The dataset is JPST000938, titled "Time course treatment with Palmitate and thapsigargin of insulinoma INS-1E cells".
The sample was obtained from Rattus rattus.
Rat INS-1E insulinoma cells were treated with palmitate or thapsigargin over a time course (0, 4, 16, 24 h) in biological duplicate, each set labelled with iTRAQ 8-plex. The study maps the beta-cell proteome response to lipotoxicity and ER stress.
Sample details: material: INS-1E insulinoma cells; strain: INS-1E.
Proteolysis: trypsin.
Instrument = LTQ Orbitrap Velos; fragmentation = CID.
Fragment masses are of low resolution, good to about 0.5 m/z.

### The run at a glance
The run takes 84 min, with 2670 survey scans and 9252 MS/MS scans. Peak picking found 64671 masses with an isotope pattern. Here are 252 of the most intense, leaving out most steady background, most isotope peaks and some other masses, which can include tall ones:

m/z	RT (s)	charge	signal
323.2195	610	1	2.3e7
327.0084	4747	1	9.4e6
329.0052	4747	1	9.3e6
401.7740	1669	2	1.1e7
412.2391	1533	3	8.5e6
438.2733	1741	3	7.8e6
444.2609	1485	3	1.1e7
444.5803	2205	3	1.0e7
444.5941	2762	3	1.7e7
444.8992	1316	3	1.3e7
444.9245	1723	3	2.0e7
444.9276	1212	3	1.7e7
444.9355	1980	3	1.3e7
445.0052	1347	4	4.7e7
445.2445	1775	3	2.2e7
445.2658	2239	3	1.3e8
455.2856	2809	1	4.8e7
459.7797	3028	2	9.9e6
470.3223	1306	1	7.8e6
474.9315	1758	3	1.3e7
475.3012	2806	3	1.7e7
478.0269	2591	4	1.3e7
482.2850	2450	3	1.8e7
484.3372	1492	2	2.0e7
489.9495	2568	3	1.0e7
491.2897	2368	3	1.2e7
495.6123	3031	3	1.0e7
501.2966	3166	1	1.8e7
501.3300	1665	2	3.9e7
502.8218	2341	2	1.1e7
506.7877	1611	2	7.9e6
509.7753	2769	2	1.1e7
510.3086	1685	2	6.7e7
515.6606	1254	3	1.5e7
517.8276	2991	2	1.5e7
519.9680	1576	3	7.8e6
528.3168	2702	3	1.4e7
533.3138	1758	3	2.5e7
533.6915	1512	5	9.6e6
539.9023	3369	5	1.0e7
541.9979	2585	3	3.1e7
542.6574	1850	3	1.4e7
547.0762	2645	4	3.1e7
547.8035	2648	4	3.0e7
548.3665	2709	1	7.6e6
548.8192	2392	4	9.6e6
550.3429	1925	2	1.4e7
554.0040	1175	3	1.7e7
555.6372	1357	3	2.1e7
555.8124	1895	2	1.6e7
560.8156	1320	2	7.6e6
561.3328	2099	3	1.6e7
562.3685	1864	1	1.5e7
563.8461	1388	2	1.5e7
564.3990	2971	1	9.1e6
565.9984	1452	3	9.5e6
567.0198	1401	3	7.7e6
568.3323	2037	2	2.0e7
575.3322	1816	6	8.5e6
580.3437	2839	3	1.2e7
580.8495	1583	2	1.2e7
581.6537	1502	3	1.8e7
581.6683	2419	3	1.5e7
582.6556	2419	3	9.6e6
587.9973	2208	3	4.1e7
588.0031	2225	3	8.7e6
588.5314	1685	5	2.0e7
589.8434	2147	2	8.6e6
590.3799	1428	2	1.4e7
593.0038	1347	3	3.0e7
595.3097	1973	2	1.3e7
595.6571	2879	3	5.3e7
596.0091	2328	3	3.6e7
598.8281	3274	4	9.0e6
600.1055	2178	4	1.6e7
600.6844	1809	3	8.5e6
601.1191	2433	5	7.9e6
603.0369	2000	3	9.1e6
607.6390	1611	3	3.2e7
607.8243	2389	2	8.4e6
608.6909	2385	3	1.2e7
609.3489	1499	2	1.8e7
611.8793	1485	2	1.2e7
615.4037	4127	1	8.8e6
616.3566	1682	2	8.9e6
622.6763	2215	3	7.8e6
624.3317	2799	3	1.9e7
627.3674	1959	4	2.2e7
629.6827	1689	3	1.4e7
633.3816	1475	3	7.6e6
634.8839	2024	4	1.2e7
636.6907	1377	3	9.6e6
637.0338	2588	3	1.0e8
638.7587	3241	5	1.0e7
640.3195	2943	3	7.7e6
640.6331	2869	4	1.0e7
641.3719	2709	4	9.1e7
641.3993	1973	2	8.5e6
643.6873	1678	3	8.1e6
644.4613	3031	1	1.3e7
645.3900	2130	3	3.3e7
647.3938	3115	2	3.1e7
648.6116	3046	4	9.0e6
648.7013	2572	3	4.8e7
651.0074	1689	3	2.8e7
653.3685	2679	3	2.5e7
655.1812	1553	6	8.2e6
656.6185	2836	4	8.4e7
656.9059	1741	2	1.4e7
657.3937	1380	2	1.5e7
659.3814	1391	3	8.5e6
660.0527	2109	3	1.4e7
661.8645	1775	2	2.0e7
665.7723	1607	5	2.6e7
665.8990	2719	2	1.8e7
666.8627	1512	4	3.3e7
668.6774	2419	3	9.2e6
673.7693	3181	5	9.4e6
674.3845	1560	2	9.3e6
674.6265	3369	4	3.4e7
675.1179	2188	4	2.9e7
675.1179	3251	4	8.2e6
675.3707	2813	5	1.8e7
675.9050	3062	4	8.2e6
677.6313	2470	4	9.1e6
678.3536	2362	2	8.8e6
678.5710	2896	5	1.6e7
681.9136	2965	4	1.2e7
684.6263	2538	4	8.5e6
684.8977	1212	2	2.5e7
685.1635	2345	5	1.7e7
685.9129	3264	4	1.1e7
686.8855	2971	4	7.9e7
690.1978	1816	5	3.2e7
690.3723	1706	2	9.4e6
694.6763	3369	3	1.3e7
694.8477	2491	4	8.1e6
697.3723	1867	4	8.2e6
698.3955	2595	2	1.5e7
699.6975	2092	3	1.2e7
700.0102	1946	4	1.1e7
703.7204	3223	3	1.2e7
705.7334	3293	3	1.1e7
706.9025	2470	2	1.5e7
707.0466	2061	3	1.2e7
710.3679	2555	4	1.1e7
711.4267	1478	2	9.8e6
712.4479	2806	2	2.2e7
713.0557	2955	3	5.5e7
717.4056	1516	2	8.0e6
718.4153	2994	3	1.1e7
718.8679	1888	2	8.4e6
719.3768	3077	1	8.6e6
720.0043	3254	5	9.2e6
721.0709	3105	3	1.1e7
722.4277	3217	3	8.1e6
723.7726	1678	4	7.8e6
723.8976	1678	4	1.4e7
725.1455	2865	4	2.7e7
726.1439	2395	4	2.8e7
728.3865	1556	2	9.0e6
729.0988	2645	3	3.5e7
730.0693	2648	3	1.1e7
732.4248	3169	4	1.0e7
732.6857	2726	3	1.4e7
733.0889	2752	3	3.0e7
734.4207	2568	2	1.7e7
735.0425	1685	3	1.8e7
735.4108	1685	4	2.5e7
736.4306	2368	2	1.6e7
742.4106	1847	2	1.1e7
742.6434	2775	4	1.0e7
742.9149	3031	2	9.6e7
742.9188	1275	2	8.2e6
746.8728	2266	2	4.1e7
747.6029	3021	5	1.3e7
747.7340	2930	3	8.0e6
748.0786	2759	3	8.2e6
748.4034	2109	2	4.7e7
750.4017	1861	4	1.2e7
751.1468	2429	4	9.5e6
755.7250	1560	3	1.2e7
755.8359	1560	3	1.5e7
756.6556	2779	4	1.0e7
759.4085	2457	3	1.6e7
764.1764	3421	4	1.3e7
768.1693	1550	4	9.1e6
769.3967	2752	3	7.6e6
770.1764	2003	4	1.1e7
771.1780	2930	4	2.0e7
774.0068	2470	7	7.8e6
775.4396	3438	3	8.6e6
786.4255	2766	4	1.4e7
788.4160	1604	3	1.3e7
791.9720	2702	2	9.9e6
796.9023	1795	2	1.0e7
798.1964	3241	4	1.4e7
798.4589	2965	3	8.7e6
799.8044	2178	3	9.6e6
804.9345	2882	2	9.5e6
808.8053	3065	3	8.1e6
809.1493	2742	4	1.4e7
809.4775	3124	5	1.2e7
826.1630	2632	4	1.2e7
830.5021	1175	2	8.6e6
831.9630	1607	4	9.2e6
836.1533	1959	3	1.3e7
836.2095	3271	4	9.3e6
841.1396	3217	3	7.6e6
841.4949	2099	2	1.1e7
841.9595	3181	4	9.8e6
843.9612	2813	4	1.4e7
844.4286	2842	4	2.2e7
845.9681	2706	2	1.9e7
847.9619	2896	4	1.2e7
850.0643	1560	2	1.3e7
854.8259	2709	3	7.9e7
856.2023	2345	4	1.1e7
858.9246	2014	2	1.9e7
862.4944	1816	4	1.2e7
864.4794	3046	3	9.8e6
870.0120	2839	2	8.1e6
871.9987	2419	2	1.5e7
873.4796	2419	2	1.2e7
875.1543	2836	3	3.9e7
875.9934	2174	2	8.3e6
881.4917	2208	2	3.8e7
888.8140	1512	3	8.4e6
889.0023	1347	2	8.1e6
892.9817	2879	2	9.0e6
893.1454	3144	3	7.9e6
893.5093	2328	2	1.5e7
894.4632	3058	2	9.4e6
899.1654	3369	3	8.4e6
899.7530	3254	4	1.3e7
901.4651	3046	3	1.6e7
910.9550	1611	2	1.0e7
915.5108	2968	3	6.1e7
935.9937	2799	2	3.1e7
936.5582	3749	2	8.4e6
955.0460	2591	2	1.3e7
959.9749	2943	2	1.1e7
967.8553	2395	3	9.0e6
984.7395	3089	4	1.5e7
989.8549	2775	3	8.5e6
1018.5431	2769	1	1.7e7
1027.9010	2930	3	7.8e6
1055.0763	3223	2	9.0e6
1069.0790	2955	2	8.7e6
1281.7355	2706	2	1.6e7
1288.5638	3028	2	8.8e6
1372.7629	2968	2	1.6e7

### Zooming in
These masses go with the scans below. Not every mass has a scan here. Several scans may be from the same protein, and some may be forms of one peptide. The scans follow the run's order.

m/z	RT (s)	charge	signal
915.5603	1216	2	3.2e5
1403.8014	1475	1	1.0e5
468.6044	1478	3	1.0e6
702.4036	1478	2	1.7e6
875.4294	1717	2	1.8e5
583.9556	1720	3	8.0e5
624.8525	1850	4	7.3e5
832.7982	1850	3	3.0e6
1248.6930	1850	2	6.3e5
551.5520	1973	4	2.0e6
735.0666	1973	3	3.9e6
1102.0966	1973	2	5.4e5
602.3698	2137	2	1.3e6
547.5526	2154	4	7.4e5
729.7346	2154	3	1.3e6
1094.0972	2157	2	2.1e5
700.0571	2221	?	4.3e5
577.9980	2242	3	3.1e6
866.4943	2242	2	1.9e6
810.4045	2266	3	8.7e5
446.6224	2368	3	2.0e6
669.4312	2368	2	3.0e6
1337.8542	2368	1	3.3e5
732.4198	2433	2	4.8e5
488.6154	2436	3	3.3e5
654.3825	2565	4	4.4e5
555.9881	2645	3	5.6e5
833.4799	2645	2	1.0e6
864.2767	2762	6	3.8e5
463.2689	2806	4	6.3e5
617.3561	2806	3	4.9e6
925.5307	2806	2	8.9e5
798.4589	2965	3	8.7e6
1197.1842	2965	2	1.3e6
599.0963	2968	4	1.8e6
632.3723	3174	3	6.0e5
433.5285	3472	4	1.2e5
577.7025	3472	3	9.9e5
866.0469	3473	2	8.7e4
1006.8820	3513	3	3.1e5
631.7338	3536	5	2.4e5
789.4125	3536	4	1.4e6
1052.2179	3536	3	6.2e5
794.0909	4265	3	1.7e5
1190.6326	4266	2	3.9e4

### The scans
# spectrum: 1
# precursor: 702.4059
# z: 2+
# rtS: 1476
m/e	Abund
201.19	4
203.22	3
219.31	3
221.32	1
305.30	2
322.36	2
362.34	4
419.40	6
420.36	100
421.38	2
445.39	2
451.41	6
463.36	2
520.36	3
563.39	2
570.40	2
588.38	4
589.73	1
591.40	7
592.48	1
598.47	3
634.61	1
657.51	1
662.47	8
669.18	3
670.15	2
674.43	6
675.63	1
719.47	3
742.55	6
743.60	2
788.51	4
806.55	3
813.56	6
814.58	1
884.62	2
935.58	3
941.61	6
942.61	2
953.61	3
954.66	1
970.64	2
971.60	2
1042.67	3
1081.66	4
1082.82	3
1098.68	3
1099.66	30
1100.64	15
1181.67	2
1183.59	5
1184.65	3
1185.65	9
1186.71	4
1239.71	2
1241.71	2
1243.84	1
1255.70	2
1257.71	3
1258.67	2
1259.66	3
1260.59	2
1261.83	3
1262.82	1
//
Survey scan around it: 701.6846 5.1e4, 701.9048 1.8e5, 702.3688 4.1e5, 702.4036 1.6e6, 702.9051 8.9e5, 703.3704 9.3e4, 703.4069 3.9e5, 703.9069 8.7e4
Marked peaks:
ion	m/z
y1 +K[+304.2054]	451.41
y2 +F	598.47
y4 +GS	742.55
y5 +A	813.56
y6 +A	884.62
y7 +G	941.61
y8 +T	1042.67
b1 +[+304.2054]-G	362.34
b3 +TG	520.36
b4 +A	591.40
b5 +A	662.47
b6 +G	719.47
b7 +S	806.55
b8 +F	953.61
b2-H2O	445.39
b7-H2O	788.51
b8-H2O	935.58
a4	563.39
b4 isotope	592.48
y4 isotope	743.60
y5 isotope	814.58
y7 isotope	942.61
b8 isotope	954.66
Top hit: [+304.2054]-GTGAAGSFK[+304.2054]
Match probability: 99%

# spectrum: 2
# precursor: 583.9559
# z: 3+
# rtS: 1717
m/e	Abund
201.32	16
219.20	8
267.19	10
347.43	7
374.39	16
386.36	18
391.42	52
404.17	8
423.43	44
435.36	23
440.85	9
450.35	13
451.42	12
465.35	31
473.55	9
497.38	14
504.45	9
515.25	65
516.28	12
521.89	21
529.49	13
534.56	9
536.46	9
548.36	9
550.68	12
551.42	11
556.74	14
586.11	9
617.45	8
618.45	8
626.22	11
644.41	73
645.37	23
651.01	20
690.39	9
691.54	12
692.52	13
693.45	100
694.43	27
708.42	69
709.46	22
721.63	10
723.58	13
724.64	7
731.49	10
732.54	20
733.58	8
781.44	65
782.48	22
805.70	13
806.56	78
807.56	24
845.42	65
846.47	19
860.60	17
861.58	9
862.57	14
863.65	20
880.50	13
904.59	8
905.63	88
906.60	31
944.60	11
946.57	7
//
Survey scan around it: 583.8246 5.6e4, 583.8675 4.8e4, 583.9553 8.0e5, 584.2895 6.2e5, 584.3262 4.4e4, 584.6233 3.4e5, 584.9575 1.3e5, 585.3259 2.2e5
Marked peaks:
ion	m/z
y3 +M[+15.9949]QR	450.35
y5 +EE	708.42
y6 +H	845.42
y6^2+	423.43
y7 +V	944.60
y8^2+ +L	529.49
b1 +[+304.2054]-C[+57.0215]	465.35
b3 +VE	693.45
b4 +L	806.56
b5 +V	905.63
b6^2+ +H	521.89
b8^2+ +EE	651.01
a2	536.46
b3 isotope	694.43
y5 isotope	709.46
b4 isotope	807.56
y6 isotope	846.47
b5 isotope	906.60
Top hit: [+304.2054]-C[+57.0215]VELVHEEM[+15.9949]QR
Match probability: 99%

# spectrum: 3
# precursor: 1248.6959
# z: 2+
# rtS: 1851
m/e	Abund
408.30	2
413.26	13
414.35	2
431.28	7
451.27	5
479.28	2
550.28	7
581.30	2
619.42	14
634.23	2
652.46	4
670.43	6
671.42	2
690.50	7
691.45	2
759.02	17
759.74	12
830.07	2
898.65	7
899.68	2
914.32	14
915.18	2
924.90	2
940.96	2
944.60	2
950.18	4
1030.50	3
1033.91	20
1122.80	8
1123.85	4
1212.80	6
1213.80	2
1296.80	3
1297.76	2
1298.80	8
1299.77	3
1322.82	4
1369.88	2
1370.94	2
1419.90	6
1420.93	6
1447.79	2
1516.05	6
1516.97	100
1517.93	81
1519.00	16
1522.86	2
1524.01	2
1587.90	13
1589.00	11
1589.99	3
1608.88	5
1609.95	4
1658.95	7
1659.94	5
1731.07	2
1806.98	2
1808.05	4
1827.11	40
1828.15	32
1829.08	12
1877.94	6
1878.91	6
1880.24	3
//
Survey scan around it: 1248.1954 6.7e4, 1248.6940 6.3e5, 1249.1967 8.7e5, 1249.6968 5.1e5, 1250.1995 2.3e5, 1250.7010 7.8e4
Marked peaks:
ion	m/z
y1 +K[+304.2054]	451.27
y3 +PA	619.42
y4 +A	690.50
y5 +K[+304.2054]	1122.80
y7 +AE	1322.82
y8 +P	1419.90
y9 +P	1516.97
y10 +A	1587.90
y11 +A	1658.95
y13 +PA	1827.11
y13^2+	914.32
y16^2+ +PAA	1033.91
b4	431.28
b7 +PAA	670.43
b16	1806.98
b17 +A	1877.94
y14-H2O	1880.24
b4-H2O	413.26
b6-H2O	581.30
b7-H2O	652.46
b4-H2O isotope	414.35
b7 isotope	671.42
y4 isotope	691.45
y5 isotope	1123.85
y8 isotope	1420.93
y9 isotope	1517.93
y10 isotope	1589.00
y11 isotope	1659.94
y13 isotope	1828.15
b17 isotope	1878.91
Top hit: [+42.0106]-SETAPAAPAAAPPAEK[+304.2054]APAK[+304.2054]
Match probability: 99%

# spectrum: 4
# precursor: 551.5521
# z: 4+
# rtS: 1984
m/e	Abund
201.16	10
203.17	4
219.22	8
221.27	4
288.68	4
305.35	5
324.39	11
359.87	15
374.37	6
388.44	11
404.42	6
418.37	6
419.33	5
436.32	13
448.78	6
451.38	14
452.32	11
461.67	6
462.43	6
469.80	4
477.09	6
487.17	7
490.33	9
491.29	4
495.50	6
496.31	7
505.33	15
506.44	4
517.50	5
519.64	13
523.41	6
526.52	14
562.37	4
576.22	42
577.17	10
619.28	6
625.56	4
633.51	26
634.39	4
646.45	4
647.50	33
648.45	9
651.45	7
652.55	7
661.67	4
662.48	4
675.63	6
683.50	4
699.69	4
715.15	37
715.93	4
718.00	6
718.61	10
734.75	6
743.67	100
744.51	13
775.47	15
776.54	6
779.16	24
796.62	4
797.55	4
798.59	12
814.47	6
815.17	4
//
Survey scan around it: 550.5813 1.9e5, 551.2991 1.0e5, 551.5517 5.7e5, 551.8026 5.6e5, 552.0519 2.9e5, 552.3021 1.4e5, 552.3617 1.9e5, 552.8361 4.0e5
Marked peaks:
ion	m/z
y4	490.33
y6^2+ +EK[+304.2054]	526.52
y8^2+ +DV	633.51
y9^2+ +Y	715.15
y10^2+ +G	743.67
y11^2+ +A	779.16
y12^2+ +A	814.47
b2 +[+304.2054]-SL	505.33
b4 +AA	647.50
b4^2+	324.39
b5 +A	718.61
b6 +G	775.47
b6^2+	388.44
y7^2+ or b3	576.22
y4 isotope	491.29
b2 isotope	506.44
b4 isotope	648.45
b6 isotope	776.54
Top hit: [+304.2054]-SLAAAGYDVEK[+304.2054]NNSR
Match probability: 99%

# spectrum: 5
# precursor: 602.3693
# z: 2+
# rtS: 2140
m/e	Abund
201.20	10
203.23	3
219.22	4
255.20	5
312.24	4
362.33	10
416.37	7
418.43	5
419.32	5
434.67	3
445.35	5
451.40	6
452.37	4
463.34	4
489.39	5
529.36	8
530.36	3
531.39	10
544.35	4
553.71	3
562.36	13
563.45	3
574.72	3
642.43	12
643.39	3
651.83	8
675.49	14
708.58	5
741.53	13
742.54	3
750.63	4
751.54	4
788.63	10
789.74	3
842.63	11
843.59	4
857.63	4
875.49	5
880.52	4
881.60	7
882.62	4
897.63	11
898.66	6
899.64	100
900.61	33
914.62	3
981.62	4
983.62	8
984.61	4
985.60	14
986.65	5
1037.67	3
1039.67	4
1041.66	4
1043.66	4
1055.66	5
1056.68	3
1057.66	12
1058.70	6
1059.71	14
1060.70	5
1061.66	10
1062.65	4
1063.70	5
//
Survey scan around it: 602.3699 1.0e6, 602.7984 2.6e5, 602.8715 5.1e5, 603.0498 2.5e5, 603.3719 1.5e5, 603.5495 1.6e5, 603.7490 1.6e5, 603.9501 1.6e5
Marked peaks:
ion	m/z
y4	416.37
y5 +L	529.36
y6 +L	642.43
y7 +V	741.53
y8 +T	842.63
b1 +[+304.2054]-G	362.33
b2 +T	463.34
b3 +V	562.36
b4 +L	675.49
b5 +L	788.63
y2-NH3	255.20
y3-NH3	312.24
b2-H2O	445.35
b3-H2O	544.35
b6-H2O	857.63
b7-H2O	914.62
y5 isotope	530.36
b3 isotope	563.45
y6 isotope	643.39
y7 isotope	742.54
b5 isotope	789.74
y8 isotope	843.59
Top hit: [+304.2054]-GTVLLSGPR
Match probability: 99%

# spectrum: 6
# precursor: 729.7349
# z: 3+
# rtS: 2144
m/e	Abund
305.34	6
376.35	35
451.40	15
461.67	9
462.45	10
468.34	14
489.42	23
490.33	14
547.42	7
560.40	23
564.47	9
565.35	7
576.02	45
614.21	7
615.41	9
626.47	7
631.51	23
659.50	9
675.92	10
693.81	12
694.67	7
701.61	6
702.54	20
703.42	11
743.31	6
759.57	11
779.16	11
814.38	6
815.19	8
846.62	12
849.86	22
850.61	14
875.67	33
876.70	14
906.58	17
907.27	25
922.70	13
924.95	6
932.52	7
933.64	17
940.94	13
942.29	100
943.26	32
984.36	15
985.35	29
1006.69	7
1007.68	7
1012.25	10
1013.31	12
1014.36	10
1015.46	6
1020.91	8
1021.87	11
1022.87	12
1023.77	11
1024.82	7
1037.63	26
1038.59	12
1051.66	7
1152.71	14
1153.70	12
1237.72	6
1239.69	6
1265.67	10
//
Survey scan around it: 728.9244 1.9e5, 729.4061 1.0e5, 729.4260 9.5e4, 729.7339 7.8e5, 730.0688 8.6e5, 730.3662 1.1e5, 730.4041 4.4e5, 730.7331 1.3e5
Marked peaks:
ion	m/z
y4	490.33
y6 +EK[+304.2054]	1051.66
y7^2+ +V	576.02
y11^2+	779.16
y12^2+ +A	814.38
b2 +[+304.2054]-AL	489.42
b4 +AA	631.51
b5 +A	702.54
b6 +G	759.57
b8 +YD	1037.63
b1 or y3	376.35
b11^2+ or y13^2+	849.86
y14^2+ or b12^2+	906.58
y5 or b7	922.70
y8 or b10	1265.67
b5 isotope	703.42
b8 isotope	1038.59
Top hit: [+304.2054]-ALAAAGYDVEK[+304.2054]NNSR
Match probability: 99%

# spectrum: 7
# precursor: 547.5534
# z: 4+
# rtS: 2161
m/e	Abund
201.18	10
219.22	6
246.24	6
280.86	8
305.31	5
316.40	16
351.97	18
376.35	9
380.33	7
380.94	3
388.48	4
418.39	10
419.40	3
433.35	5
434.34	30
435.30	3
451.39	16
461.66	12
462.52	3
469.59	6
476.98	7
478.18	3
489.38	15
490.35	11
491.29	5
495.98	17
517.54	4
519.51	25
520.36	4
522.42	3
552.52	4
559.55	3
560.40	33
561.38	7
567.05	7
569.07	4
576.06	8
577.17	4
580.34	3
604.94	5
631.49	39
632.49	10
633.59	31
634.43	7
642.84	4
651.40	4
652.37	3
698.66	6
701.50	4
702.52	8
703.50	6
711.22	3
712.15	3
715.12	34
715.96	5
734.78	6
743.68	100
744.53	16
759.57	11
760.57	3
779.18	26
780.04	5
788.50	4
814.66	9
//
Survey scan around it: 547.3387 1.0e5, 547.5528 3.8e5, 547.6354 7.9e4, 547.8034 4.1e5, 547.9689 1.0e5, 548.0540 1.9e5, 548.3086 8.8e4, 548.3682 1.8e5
Same neutral mass as scan 6, at another charge and at about the same time. Recurring here: that scan's b2, b4, b5, b6, y4, y7^2+, y11^2+ and y12^2+.
Marked peaks:
ion	m/z
y4	490.35
y7^2+ +VEK[+304.2054]	576.06
y9^2+ +YD	715.12
y10^2+ +G	743.68
y10^3+	495.98
y11^2+ +A	779.18
y12^2+ +A	814.66
b2 +[+304.2054]-AL	489.38
b3 +A	560.40
b3^2+	280.86
b4 +A	631.49
b4^2+	316.40
b5 +A	702.52
b5^2+	351.97
b6 +G	759.57
b8^2+ +YD	519.51
b1 or y3	376.35
y8^2+ or b10^2+	633.59
y4 isotope	491.29
b3 isotope	561.38
b4 isotope	632.49
b6 isotope	760.57
Top hit: [+304.2054]-ALAAAGYDVEK[+304.2054]NNSR
Match probability: 99%

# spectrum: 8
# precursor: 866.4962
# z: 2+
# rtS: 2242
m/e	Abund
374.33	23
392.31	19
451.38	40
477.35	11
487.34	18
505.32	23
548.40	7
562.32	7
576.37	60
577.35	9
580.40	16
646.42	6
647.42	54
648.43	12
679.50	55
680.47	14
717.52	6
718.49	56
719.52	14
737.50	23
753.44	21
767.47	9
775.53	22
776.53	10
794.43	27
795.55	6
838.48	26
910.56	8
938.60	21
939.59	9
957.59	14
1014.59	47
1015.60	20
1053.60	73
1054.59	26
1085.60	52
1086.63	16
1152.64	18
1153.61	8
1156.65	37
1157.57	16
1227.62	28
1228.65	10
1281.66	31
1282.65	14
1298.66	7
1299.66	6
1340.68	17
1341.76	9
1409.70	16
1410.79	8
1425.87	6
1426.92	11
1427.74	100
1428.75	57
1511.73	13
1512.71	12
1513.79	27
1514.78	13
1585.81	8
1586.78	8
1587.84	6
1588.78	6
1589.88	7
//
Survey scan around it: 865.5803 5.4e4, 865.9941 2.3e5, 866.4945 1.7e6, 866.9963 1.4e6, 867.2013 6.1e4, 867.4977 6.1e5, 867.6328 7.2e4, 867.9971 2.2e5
Relative to scan 4, this peptide measures about 471.20 Da lighter. The peaks in common include scan 4's b2, b4, b5 and b6.
Marked peaks:
ion	m/z
y1 +K[+304.2054]	451.38
y2 +E	580.40
y3 +V	679.50
y4 +D	794.43
y5 +Y	957.59
y6 +G	1014.59
y7 +A	1085.60
y8 +A	1156.65
y9 +A	1227.62
y10 +L	1340.68
b1 +[+304.2054]-S	392.31
b2 +L	505.32
b3 +A	576.37
b4 +A	647.42
b5 +A	718.49
b6 +G	775.53
b7 +Y	938.60
b8 +D	1053.60
b9 +V	1152.64
b10 +E	1281.66
y2-H2O	562.32
b2-H2O	487.34
a2	477.35
a3	548.40
a7	910.56
b3 isotope	577.35
b4 isotope	648.43
y3 isotope	680.47
b5 isotope	719.52
y4 isotope	795.55
y6 isotope	1015.60
b8 isotope	1054.59
y7 isotope	1086.63
b9 isotope	1153.61
y8 isotope	1157.57
y9 isotope	1228.65
b10 isotope	1282.65
y10 isotope	1341.76
Top hit: [+304.2054]-SLAAAGYDVEK[+304.2054]
Match probability: 90%

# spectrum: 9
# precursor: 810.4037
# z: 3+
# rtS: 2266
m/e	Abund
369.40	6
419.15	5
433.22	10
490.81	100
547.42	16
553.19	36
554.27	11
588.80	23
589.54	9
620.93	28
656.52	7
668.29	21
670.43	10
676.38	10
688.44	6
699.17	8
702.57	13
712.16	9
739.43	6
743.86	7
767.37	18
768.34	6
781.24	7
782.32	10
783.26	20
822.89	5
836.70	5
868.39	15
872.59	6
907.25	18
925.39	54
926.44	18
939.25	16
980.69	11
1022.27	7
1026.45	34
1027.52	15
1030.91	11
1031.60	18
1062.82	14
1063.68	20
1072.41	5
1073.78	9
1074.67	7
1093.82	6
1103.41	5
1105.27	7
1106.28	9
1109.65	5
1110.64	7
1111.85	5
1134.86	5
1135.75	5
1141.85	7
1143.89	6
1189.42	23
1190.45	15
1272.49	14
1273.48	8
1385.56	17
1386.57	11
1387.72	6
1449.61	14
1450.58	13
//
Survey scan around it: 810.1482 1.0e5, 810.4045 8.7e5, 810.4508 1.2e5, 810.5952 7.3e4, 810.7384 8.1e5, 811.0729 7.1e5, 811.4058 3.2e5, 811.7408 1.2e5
Marked peaks:
ion	m/z
y3 +C[+57.0215]W[+31.9898]R	553.19
y4 +D	668.29
y5 +V	767.37
y6 +T	868.39
y7 +G	925.39
y8 +T	1026.45
y9 +Y	1189.42
y11 +IM[+15.9949]	1449.61
y12^2+ +D	783.26
b1^2+ +[+304.2054]-K[+304.2054]	369.40
b3^2+ +GA	433.22
b4 +D	980.69
b4^2+	490.81
b5 +I	1093.82
b5^2+	547.42
b6^2+ +M[+15.9949]	620.93
b7^2+ +Y	702.57
b12^2+	939.25
b11-H2O^2+	872.59
y3 isotope	554.27
y5 isotope	768.34
y7 isotope	926.44
y8 isotope	1027.52
y9 isotope	1190.45
y11 isotope	1450.58
Top hit: [+304.2054]-K[+304.2054]GADIM[+15.9949]YTGTVDC[+57.0215]W[+31.9898]R
Match probability: 85%

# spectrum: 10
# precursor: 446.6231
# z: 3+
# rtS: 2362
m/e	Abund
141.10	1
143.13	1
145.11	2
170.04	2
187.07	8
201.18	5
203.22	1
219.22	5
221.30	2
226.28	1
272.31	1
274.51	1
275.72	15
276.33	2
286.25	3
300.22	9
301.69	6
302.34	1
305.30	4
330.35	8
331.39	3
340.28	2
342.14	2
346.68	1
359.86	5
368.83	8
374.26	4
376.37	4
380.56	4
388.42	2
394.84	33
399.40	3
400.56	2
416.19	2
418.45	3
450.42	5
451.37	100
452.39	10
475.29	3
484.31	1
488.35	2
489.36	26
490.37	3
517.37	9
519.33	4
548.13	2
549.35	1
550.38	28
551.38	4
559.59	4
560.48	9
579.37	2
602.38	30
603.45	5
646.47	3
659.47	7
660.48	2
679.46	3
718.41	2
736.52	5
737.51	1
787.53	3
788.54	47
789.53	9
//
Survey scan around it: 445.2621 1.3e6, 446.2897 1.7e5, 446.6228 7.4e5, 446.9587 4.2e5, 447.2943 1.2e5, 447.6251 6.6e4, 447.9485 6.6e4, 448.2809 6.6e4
Marked peaks:
ion	m/z
y1 +K[+304.2054]	451.37
y2 +V	550.38
y2^2+	275.72
y3 +E	679.46
y4 +G	736.52
y4^2+	368.83
b1 +[+304.2054]-A	376.37
b2 +I	489.36
b3 +L	602.38
b4 +G	659.47
b4^2+	330.35
b5 +E	788.54
b5^2+	394.84
y1 isotope	452.39
b2 isotope	490.37
y2 isotope	551.38
b3 isotope	603.45
b4 isotope	660.48
y4 isotope	737.51
b5 isotope	789.53
Top hit: [+304.2054]-AILGEVK[+304.2054]
Match probability: 99%

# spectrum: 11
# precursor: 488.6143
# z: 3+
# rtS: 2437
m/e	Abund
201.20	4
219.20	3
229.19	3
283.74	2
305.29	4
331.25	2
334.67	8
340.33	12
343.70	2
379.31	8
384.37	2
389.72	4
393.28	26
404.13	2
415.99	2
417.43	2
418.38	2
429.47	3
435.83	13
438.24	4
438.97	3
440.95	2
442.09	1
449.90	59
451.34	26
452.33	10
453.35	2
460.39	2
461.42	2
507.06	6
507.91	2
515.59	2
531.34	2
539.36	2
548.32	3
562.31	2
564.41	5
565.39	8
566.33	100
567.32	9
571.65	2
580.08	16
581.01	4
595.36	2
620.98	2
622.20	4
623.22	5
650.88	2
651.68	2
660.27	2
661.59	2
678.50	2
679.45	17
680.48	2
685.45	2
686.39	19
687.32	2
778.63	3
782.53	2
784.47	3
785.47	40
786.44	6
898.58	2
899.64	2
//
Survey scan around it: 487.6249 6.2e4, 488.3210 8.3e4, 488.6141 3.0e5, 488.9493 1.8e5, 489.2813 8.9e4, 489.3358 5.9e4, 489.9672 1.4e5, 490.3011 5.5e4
Marked peaks:
ion	m/z
y1 +K[+304.2054]	451.34
y2 +D	566.33
y2^2+	283.74
y3 +I	679.45
y3^2+	340.33
y4 +V	778.63
y4^2+	389.72
b3 +[+304.2054]-FSM[+15.9949]	686.39
b4 +V	785.47
b4^2+	393.28
b5 +I	898.58
b5^2+	449.90
y2-H2O	548.32
y2 isotope	567.32
y3 isotope	680.48
b3 isotope	687.32
b4 isotope	786.44
b5 isotope	899.64
Top hit: [+304.2054]-FSM[+15.9949]VIDK[+304.2054]
Match probability: 99%

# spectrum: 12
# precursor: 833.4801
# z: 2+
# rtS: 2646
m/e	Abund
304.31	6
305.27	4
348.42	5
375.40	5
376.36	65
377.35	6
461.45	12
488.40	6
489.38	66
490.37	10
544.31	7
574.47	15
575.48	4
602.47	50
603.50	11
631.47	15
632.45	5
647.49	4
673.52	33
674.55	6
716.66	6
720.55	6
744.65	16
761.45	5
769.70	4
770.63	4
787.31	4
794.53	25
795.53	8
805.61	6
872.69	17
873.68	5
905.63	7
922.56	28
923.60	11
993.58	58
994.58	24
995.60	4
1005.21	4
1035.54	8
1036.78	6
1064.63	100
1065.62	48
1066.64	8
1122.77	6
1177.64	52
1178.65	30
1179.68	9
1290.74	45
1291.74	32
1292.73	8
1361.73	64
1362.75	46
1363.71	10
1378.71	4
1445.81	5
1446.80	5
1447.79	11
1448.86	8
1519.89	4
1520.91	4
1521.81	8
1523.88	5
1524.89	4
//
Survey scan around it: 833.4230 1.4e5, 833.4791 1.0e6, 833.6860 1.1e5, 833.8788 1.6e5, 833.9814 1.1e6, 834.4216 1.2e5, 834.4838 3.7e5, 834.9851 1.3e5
Marked peaks:
ion	m/z
y5	544.31
y6 +S	631.47
y7 +Y	794.53
y8 +Q	922.56
y9 +A	993.58
y10 +A	1064.63
y11 +I	1177.64
y12 +L	1290.74
b1 +[+304.2054]-A	376.36
b2 +L	489.38
b3 +I	602.47
b4 +A	673.52
b5 +A	744.65
b6 +Q	872.69
b8 +YS	1122.77
b11 +GAQ	1378.71
y8-NH3	905.63
y9-H2O^2+	488.40
a1	348.42
a2	461.45
a3	574.47
a5	716.66
b1 isotope	377.35
b2 isotope	490.37
b3 isotope	603.50
y6 isotope	632.45
b4 isotope	674.55
y7 isotope	795.53
b6 isotope	873.68
y8 isotope	923.60
y9 isotope	994.58
y10 isotope	1065.62
y11 isotope	1178.65
y12 isotope	1291.74
Top hit: [+304.2054]-ALIAAQYSGAQIR
Match probability: 99%

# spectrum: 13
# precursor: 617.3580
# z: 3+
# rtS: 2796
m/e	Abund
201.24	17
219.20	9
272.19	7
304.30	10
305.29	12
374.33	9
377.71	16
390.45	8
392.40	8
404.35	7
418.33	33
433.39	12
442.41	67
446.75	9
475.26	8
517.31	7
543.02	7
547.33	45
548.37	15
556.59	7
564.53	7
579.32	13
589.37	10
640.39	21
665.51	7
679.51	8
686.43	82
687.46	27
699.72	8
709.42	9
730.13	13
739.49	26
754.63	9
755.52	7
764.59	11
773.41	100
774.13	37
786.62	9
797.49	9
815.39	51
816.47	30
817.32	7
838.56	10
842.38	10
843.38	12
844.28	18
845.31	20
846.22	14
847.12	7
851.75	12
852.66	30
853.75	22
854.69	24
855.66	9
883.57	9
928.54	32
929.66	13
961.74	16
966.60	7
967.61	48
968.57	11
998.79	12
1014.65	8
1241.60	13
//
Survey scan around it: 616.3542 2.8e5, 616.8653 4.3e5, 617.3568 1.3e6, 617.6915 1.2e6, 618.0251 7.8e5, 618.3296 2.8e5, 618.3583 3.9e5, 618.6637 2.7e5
Marked peaks:
ion	m/z
y2^2+ +K[+304.2054]R	304.30
y3 +F	754.63
y4 +E	883.57
y4^2+	442.41
y5 +D	998.79
y6^2+ +L	556.59
y7^3+ +V	404.35
y8^2+ +F	679.51
y9^2+ +T	730.13
b1 +[+304.2054]-S	392.40
b3 +TF	640.39
b4 +V	739.49
b5 +L	852.66
b6 +D	967.61
b9^2+ +EFK[+304.2054]	838.56
y2-H2O	589.37
y6-H2O^2+	547.33
b2-H2O or b6-H2O^2+	475.26
b6 isotope	968.57
Top hit: [+304.2054]-STFVLDEFK[+304.2054]R
Match probability: 99%

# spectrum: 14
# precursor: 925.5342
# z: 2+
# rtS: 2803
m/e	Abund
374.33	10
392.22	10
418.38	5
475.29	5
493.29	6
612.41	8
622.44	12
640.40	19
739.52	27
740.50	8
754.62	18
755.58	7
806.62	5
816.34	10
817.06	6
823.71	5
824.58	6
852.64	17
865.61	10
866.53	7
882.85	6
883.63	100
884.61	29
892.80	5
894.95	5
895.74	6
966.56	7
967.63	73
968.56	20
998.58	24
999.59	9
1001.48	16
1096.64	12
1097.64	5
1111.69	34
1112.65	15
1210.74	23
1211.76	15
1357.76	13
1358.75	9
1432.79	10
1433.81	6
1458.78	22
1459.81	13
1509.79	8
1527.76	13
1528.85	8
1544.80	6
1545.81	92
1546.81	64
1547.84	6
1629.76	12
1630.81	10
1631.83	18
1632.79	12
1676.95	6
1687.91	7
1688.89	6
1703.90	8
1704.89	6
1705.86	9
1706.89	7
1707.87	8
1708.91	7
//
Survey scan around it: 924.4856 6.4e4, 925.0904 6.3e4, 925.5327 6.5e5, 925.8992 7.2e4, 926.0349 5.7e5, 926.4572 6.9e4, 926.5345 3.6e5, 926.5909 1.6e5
Same neutral mass as scan 13, at another charge and at about the same time. Recurring here: scan 13's b1, b3, b4, b5, b6, y3, y4 and y5.
Marked peaks:
ion	m/z
y3 +FK[+304.2054]R	754.62
y4 +E	883.63
y5 +D	998.58
y6 +L	1111.69
y7 +V	1210.74
y8 +F	1357.76
y9 +T	1458.78
b1 +[+304.2054]-S	392.22
b2 +T	493.29
b3 +F	640.40
b4 +V	739.52
b5 +L	852.64
b6 +D	967.63
b7 +E	1096.64
y4-H2O	865.61
b2-H2O	475.29
b3-H2O	622.44
a3	612.41
a5	824.58
b4 isotope	740.50
y3 isotope	755.58
y4 isotope	884.61
b6 isotope	968.56
y5 isotope	999.59
b7 isotope	1097.64
y6 isotope	1112.65
y7 isotope	1211.76
y8 isotope	1358.75
y9 isotope	1459.81
Top hit: [+304.2054]-STFVLDEFK[+304.2054]R
Match probability: 99%

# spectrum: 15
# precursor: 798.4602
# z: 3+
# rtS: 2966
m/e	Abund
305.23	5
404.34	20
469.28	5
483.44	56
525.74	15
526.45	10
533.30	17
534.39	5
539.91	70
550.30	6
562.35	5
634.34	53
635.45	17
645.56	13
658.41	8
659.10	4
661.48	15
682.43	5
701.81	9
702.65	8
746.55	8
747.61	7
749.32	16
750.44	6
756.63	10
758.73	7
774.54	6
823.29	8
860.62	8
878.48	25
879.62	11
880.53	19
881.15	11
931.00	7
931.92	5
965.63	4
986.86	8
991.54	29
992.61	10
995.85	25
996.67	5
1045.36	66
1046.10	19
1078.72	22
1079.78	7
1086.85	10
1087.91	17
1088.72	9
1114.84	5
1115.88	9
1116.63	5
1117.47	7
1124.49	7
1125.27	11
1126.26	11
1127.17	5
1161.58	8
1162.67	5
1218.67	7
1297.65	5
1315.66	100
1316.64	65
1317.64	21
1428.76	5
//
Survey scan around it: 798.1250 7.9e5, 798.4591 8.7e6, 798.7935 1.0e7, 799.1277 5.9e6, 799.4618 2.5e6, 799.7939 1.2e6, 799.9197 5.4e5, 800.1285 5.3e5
Marked peaks:
ion	m/z
y5	634.34
y6 +D	749.32
y7 +E	878.48
y8 +I	991.54
y10 +GI	1161.58
y11 +G	1218.67
y12 +P	1315.66
y12^2+	658.41
y13 +I	1428.76
y14^2+ +K[+304.2054]	931.00
y15^2+ +E	995.85
b1 +[+304.2054]-V	404.34
b2 +E	533.30
b3 +K[+304.2054]	965.63
b3^2+	483.44
b4 +I	1078.72
b4^2+	539.91
b7^2+ +PGG	645.56
b8^2+ +I	701.81
b9^2+ +I	758.73
b10^2+ +E	823.29
b11^2+ +D	880.53
y12-H2O	1297.65
b2 isotope	534.39
y5 isotope	635.45
y6 isotope	750.44
y7 isotope	879.62
y8 isotope	992.61
b4 isotope	1079.78
y10 isotope	1162.67
y12 isotope	1316.64
Top hit: [+304.2054]-VEK[+304.2054]IPGGIIEDSC[+57.0215]VLR
Match probability: 99%

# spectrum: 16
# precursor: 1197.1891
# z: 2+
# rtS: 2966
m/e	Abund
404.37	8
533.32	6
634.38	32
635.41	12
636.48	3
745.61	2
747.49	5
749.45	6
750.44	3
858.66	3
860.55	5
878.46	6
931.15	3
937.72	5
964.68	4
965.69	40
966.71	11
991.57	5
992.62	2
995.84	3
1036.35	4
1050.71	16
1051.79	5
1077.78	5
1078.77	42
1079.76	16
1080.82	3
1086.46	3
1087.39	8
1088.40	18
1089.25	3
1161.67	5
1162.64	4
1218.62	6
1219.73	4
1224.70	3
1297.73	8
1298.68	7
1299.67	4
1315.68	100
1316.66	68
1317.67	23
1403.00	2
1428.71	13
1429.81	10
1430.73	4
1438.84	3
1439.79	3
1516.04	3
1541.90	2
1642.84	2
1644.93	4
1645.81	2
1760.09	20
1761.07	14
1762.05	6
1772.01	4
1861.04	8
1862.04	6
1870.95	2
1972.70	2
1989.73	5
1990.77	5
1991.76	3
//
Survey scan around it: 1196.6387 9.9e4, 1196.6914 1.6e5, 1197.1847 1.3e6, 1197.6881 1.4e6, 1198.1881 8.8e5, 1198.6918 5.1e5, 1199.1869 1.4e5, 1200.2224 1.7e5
The same neutral mass as scan 15, at another charge and at about the same time. The peaks in common include that scan's y6, y7, y8, y10, y11, y12, y13 and y14^2+.
Marked peaks:
ion	m/z
y5	634.38
y6 +D	749.45
y7 +E	878.46
y8 +I	991.57
y10 +GI	1161.67
y11 +G	1218.62
y12 +P	1315.68
y13 +I	1428.71
y14 +K[+304.2054]	1861.04
y14^2+	931.15
b1 +[+304.2054]-V	404.37
b2 +E	533.32
b3 +K[+304.2054]	965.69
b4 +I	1078.77
b8	1403.00
b9 +I	1516.04
b10 +E	1644.93
b11 +D	1760.09
y7-H2O	860.55
y12-H2O	1297.73
a3	937.72
a4	1050.71
y5 isotope	635.41
y6 isotope	750.44
b3 isotope	966.71
y8 isotope	992.62
b4 isotope	1079.76
y10 isotope	1162.64
y11 isotope	1219.73
y12 isotope	1316.66
y13 isotope	1429.81
b10 isotope	1645.81
b11 isotope	1761.07
y14 isotope	1862.04
Top hit: [+304.2054]-VEK[+304.2054]IPGGIIEDSC[+57.0215]VLR
Match probability: 99%

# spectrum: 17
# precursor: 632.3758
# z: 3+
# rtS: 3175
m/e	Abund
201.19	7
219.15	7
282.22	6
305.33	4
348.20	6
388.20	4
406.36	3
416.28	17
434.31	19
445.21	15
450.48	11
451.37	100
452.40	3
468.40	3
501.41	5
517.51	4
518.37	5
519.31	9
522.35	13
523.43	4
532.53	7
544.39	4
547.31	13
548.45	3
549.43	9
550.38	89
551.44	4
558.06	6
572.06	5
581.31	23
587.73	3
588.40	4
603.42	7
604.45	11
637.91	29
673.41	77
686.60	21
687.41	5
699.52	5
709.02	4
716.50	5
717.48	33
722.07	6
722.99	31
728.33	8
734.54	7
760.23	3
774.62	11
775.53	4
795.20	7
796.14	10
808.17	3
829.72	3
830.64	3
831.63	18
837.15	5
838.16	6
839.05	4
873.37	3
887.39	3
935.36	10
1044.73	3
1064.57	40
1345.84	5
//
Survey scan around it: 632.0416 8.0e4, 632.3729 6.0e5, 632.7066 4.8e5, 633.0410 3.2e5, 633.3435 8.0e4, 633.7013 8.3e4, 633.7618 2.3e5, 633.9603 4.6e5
Marked peaks:
ion	m/z
y1 +K[+304.2054]	451.37
y2 +V	550.38
y4 +LA	734.54
y5 +P	831.63
y5^2+	416.28
b1 +[+304.2054]-E	434.31
b2 +L	547.31
b4 +GI	717.48
b5^2+ +W[+31.9898]	468.40
b6 +E	1064.57
b9 +PLA	1345.84
b9^2+	673.41
b10^2+ +V	722.99
y3-H2O	603.42
y4-H2O	716.50
b4-H2O	699.52
a1	406.36
a2	519.31
b3 or y3-NH3	604.45
y1 isotope	452.40
b2 isotope	548.45
y2 isotope	551.44
Top hit: [+304.2054]-ELGIW[+31.9898]EPLAVK[+304.2054]
Match probability: 90%

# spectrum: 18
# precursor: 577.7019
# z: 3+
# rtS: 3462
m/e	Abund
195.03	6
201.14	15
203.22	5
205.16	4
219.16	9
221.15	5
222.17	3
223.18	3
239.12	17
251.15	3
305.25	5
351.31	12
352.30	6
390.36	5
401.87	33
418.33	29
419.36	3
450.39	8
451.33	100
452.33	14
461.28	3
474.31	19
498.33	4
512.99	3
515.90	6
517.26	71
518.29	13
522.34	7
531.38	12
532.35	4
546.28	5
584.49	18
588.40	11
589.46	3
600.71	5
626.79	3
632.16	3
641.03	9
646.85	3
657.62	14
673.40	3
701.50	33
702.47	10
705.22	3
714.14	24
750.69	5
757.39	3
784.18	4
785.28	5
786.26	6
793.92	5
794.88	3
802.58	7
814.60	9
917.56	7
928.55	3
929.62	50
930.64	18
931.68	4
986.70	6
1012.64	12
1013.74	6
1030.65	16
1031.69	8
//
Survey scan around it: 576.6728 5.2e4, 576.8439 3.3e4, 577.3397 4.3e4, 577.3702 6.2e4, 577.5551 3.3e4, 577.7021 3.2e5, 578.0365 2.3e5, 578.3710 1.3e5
Marked peaks:
ion	m/z
y1 +K[+304.2054]	451.33
y4 +THL	802.58
y4^2+	401.87
y5 +D	917.56
y9^2+	657.62
b1 +[+304.2054]-I	418.33
b2 +L	531.38
b3 +G	588.40
b5 +LL	814.60
b6 +D	929.62
b8^2+ +TH	584.49
b9^2+ +L	641.03
a1	390.36
y3^2+ or b4^2+	351.31
y3 or b4	701.50
b7-H2O or y6-H2O	1012.64
y6 or b7	1030.65
b1 isotope	419.36
y1 isotope	452.33
b2 isotope	532.35
b3 isotope	589.46
b6 isotope	930.64
Top hit: [+304.2054]-ILGLLDTHLK[+304.2054]
Match probability: 99%

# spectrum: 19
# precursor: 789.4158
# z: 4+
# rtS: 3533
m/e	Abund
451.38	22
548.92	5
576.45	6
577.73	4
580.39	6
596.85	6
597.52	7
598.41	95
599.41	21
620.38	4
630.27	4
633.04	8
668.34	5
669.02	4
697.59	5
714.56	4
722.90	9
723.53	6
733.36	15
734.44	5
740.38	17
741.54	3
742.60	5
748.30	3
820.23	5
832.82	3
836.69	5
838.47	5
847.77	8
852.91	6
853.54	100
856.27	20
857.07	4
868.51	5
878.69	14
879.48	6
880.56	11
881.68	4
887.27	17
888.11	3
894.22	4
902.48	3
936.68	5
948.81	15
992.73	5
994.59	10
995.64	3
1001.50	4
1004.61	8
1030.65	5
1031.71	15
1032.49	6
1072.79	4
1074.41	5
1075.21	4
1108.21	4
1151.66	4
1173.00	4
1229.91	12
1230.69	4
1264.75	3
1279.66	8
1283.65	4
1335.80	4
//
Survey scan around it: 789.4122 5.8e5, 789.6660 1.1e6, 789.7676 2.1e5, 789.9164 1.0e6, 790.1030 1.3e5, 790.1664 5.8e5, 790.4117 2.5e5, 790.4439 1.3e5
Marked peaks:
ion	m/z
y1 +K[+304.2054]	451.38
y2 +F	598.41
y3 +V	697.59
y9^2+	722.90
y11^2+ +NL	836.69
y12^2+ +T	887.27
y13^2+ +V	936.68
b3 +[+304.2054]-SLD	620.38
b5 +LF	880.56
b6 +N	994.59
b8 +C[+57.0215]E	1283.65
b10^2+ +VT	742.60
b12^2+ +NL	856.27
b14^2+ +NA	948.81
b16^2+ +YR	1108.21
b18^2+ +EN	1229.91
y2-H2O	580.39
b10-H2O^2+ or b4	733.36
y2 isotope	599.41
b5 isotope	881.68
b6 isotope	995.64
Top hit: [+304.2054]-SLDLFNC[+57.0215]EVTNLNAYRENVFK[+304.2054]
Match probability: 99%

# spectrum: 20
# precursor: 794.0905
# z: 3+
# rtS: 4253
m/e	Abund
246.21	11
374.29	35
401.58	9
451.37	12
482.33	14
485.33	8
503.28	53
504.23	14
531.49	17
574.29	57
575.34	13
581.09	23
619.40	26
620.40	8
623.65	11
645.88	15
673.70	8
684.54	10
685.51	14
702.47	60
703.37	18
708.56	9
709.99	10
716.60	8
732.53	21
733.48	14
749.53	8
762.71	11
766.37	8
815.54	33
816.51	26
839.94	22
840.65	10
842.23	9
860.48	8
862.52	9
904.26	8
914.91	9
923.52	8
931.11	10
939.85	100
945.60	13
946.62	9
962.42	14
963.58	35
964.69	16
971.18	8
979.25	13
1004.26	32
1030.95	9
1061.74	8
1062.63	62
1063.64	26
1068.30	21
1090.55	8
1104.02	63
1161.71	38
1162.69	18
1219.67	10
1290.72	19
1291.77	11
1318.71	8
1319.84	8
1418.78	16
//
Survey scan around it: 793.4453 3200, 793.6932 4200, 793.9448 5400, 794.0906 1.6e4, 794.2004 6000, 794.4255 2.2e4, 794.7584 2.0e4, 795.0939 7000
Marked peaks:
ion	m/z
y2 +AR	246.21
y3 +Q	374.29
y4 +E	503.28
y5 +A	574.29
y6 +Q	702.47
y7 +L	815.54
y8 +F	962.42
y9 +Q	1090.55
y10 +E	1219.67
y11 +V	1318.71
y16^2+	931.11
b3 +[+304.2054]-NTV	619.40
b4 +L	732.53
b6 +C[+57.0215]A	963.58
b7 +V	1062.63
b8 +V	1161.71
b9 +E	1290.72
b9^2+	645.88
b10 +Q	1418.78
b12^2+ +FL	839.94
b13^2+ +Q	904.26
b14^2+ +A	939.85
b15^2+ +E	1004.26
b16^2+ +Q	1068.30
b17^2+ +A	1104.02
y4-H2O	485.33
b6-H2O or y8-NH3	945.60
y4 isotope	504.23
y5 isotope	575.34
b3 isotope	620.40
y6 isotope	703.37
b6 isotope	964.69
b7 isotope	1063.64
b8 isotope	1162.69
b9 isotope	1291.77
Top hit: [+304.2054]-NTVLC[+57.0215]AVVEQFLQAEQAR
Match probability: 99%

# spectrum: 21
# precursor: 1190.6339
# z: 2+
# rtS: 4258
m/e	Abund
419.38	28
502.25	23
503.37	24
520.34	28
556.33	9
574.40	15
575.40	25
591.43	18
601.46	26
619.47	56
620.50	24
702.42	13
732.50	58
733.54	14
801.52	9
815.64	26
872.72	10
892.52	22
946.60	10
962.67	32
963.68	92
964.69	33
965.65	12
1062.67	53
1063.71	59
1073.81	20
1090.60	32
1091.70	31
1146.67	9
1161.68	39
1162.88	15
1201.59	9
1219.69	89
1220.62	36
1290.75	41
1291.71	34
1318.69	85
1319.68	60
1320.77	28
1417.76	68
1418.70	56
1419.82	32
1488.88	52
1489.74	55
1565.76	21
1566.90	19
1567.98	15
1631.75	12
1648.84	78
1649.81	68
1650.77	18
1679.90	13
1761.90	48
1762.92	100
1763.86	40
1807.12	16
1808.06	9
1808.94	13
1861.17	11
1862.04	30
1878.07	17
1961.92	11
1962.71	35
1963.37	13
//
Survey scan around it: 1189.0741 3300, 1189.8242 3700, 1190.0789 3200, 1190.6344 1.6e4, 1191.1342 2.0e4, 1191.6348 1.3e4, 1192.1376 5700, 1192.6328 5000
Same neutral mass as scan 20, in a different charge state and at about the same time. Recurring here: scan 20's b9, y5, y6, y7, y8, y9, y10 and y11.
Marked peaks:
ion	m/z
y5	574.40
y6 +Q	702.42
y7 +L	815.64
y8 +F	962.67
y9 +Q	1090.60
y10 +E	1219.69
y11 +V	1318.69
y12 +V	1417.76
y13 +A	1488.88
y14 +C[+57.0215]	1648.84
y15 +L	1761.90
y17 +TV	1961.92
b1 +[+304.2054]-N	419.38
b2 +T	520.34
b3 +V	619.47
b4 +L	732.50
b5 +C[+57.0215]	892.52
b6 +A	963.68
b7 +V	1062.67
b8 +V	1161.68
b9 +E	1290.75
b11 +QF	1565.76
b13 +LQ	1807.12
b14 +A	1878.07
y5-H2O	556.33
y10-H2O	1201.59
y14-NH3	1631.75
y15-H2O^2+	872.72
b2-H2O	502.25
b6-NH3	946.60
a3	591.43
b2-NH3 or y4	503.37
b3-H2O or y10-H2O^2+	601.46
y16 or b14-NH3	1861.17
b3 isotope	620.50
b4 isotope	733.54
b6 isotope	964.69
b8 isotope	1162.88
y10 isotope	1220.62
b9 isotope	1291.71
y11 isotope	1319.68
y12 isotope	1418.70
y13 isotope	1489.74
b11 isotope	1566.90
y14 isotope	1649.81
b13 isotope	1808.06
Top hit: [+304.2054]-NTVLC[+57.0215]AVVEQFLQAEQAR
Match probability: 99%

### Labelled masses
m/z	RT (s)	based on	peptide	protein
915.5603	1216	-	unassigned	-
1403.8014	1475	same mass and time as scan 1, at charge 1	[+304.2054]-GTGAAGSFK[+304.2054]	H1-1
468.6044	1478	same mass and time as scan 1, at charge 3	[+304.2054]-GTGAAGSFK[+304.2054]	H1-1
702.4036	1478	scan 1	[+304.2054]-GTGAAGSFK[+304.2054]	H1-1
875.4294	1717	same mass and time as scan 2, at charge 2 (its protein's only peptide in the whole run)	[+304.2054]-C[+57.0215]VELVHEEM[+15.9949]QR	Dnm1l (rests on one peptide)
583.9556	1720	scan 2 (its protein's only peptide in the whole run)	[+304.2054]-C[+57.0215]VELVHEEM[+15.9949]QR	Dnm1l (rests on one peptide)
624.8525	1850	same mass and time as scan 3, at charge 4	[+42.0106]-SETAPAAPAAAPPAEK[+304.2054]APAK[+304.2054]	a variant or close relative of H1-4
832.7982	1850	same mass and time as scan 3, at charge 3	[+42.0106]-SETAPAAPAAAPPAEK[+304.2054]APAK[+304.2054]	a variant or close relative of H1-4
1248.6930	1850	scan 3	[+42.0106]-SETAPAAPAAAPPAEK[+304.2054]APAK[+304.2054]	a variant or close relative of H1-4
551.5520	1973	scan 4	[+304.2054]-SLAAAGYDVEK[+304.2054]NNSR	H1-1
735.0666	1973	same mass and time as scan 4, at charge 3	[+304.2054]-SLAAAGYDVEK[+304.2054]NNSR	H1-1
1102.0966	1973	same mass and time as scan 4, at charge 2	[+304.2054]-SLAAAGYDVEK[+304.2054]NNSR	H1-1
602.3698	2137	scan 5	[+304.2054]-GTVLLSGPR	Rpl18
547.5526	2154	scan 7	[+304.2054]-ALAAAGYDVEK[+304.2054]NNSR	H1-4 (or a close relative)
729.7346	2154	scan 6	[+304.2054]-ALAAAGYDVEK[+304.2054]NNSR	H1-4 (or a close relative)
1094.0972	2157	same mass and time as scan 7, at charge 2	[+304.2054]-ALAAAGYDVEK[+304.2054]NNSR	H1-4 (or a close relative)
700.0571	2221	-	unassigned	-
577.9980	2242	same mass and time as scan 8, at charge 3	[+304.2054]-SLAAAGYDVEK[+304.2054]	H1-1
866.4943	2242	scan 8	[+304.2054]-SLAAAGYDVEK[+304.2054]	H1-1
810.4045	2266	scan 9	[+304.2054]-K[+304.2054]GADIM[+15.9949]YTGTVDC[+57.0215]W[+31.9898]R	Slc25a4
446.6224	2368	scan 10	[+304.2054]-AILGEVK[+304.2054]	Eef1g
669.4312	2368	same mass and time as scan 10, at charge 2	[+304.2054]-AILGEVK[+304.2054]	Eef1g
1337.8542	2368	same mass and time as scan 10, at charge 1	[+304.2054]-AILGEVK[+304.2054]	Eef1g
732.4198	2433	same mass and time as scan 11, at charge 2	[+304.2054]-FSM[+15.9949]VIDK[+304.2054]	Prdx5
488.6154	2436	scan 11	[+304.2054]-FSM[+15.9949]VIDK[+304.2054]	Prdx5
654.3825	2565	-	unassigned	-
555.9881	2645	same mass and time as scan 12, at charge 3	[+304.2054]-ALIAAQYSGAQIR	Eef1g
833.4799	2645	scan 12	[+304.2054]-ALIAAQYSGAQIR	Eef1g
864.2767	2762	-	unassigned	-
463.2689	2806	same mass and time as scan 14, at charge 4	[+304.2054]-STFVLDEFK[+304.2054]R	Eef1g
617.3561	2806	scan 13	[+304.2054]-STFVLDEFK[+304.2054]R	Eef1g
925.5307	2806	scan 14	[+304.2054]-STFVLDEFK[+304.2054]R	Eef1g
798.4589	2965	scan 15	[+304.2054]-VEK[+304.2054]IPGGIIEDSC[+57.0215]VLR	Cct3
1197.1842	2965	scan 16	[+304.2054]-VEK[+304.2054]IPGGIIEDSC[+57.0215]VLR	Cct3
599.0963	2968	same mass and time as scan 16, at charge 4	[+304.2054]-VEK[+304.2054]IPGGIIEDSC[+57.0215]VLR	Cct3
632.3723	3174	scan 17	[+304.2054]-ELGIW[+31.9898]EPLAVK[+304.2054]	Cct3
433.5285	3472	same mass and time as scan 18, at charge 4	[+304.2054]-ILGLLDTHLK[+304.2054]	Eef1g
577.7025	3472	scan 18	[+304.2054]-ILGLLDTHLK[+304.2054]	Eef1g
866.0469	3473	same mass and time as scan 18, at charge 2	[+304.2054]-ILGLLDTHLK[+304.2054]	Eef1g
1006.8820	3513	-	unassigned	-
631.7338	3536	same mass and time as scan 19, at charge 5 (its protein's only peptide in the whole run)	[+304.2054]-SLDLFNC[+57.0215]EVTNLNAYRENVFK[+304.2054]	Anp32a (rests on one peptide)
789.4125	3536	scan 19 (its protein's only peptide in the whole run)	[+304.2054]-SLDLFNC[+57.0215]EVTNLNAYRENVFK[+304.2054]	Anp32a (rests on one peptide)
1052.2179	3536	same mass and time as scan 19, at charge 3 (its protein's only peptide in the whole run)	[+304.2054]-SLDLFNC[+57.0215]EVTNLNAYRENVFK[+304.2054]	Anp32a (rests on one peptide)
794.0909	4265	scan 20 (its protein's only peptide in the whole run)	[+304.2054]-NTVLC[+57.0215]AVVEQFLQAEQAR	Trim25 (rests on one peptide)
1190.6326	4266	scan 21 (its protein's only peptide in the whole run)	[+304.2054]-NTVLC[+57.0215]AVVEQFLQAEQAR	Trim25 (rests on one peptide)

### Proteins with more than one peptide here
- Scans 1, 4 and 8: 3 peptides of Histone H1.1 (H1-1, D4A3K5, Rattus norvegicus). These scans cover residues 67-81 and 100-108 of its 214 residues.
- Scans 3, 6 and 7: 2 peptides of Histone H1.4 (H1-4, P15865, Rattus norvegicus) or of its close relatives.
- Scans 10, 12, 13, 14 and 18: 4 peptides of Elongation factor 1-gamma (Eef1g, Q68FR6, Rattus norvegicus). These scans cover residues 18-30, 138-147, 202-208 and 286-295 of its 437 residues.
- Scans 15, 16 and 17: 2 peptides of T-complex protein 1 subunit gamma (Cct3, Q6P502, Rattus norvegicus). These scans cover residues 201-216 and 492-502 of its 545 residues.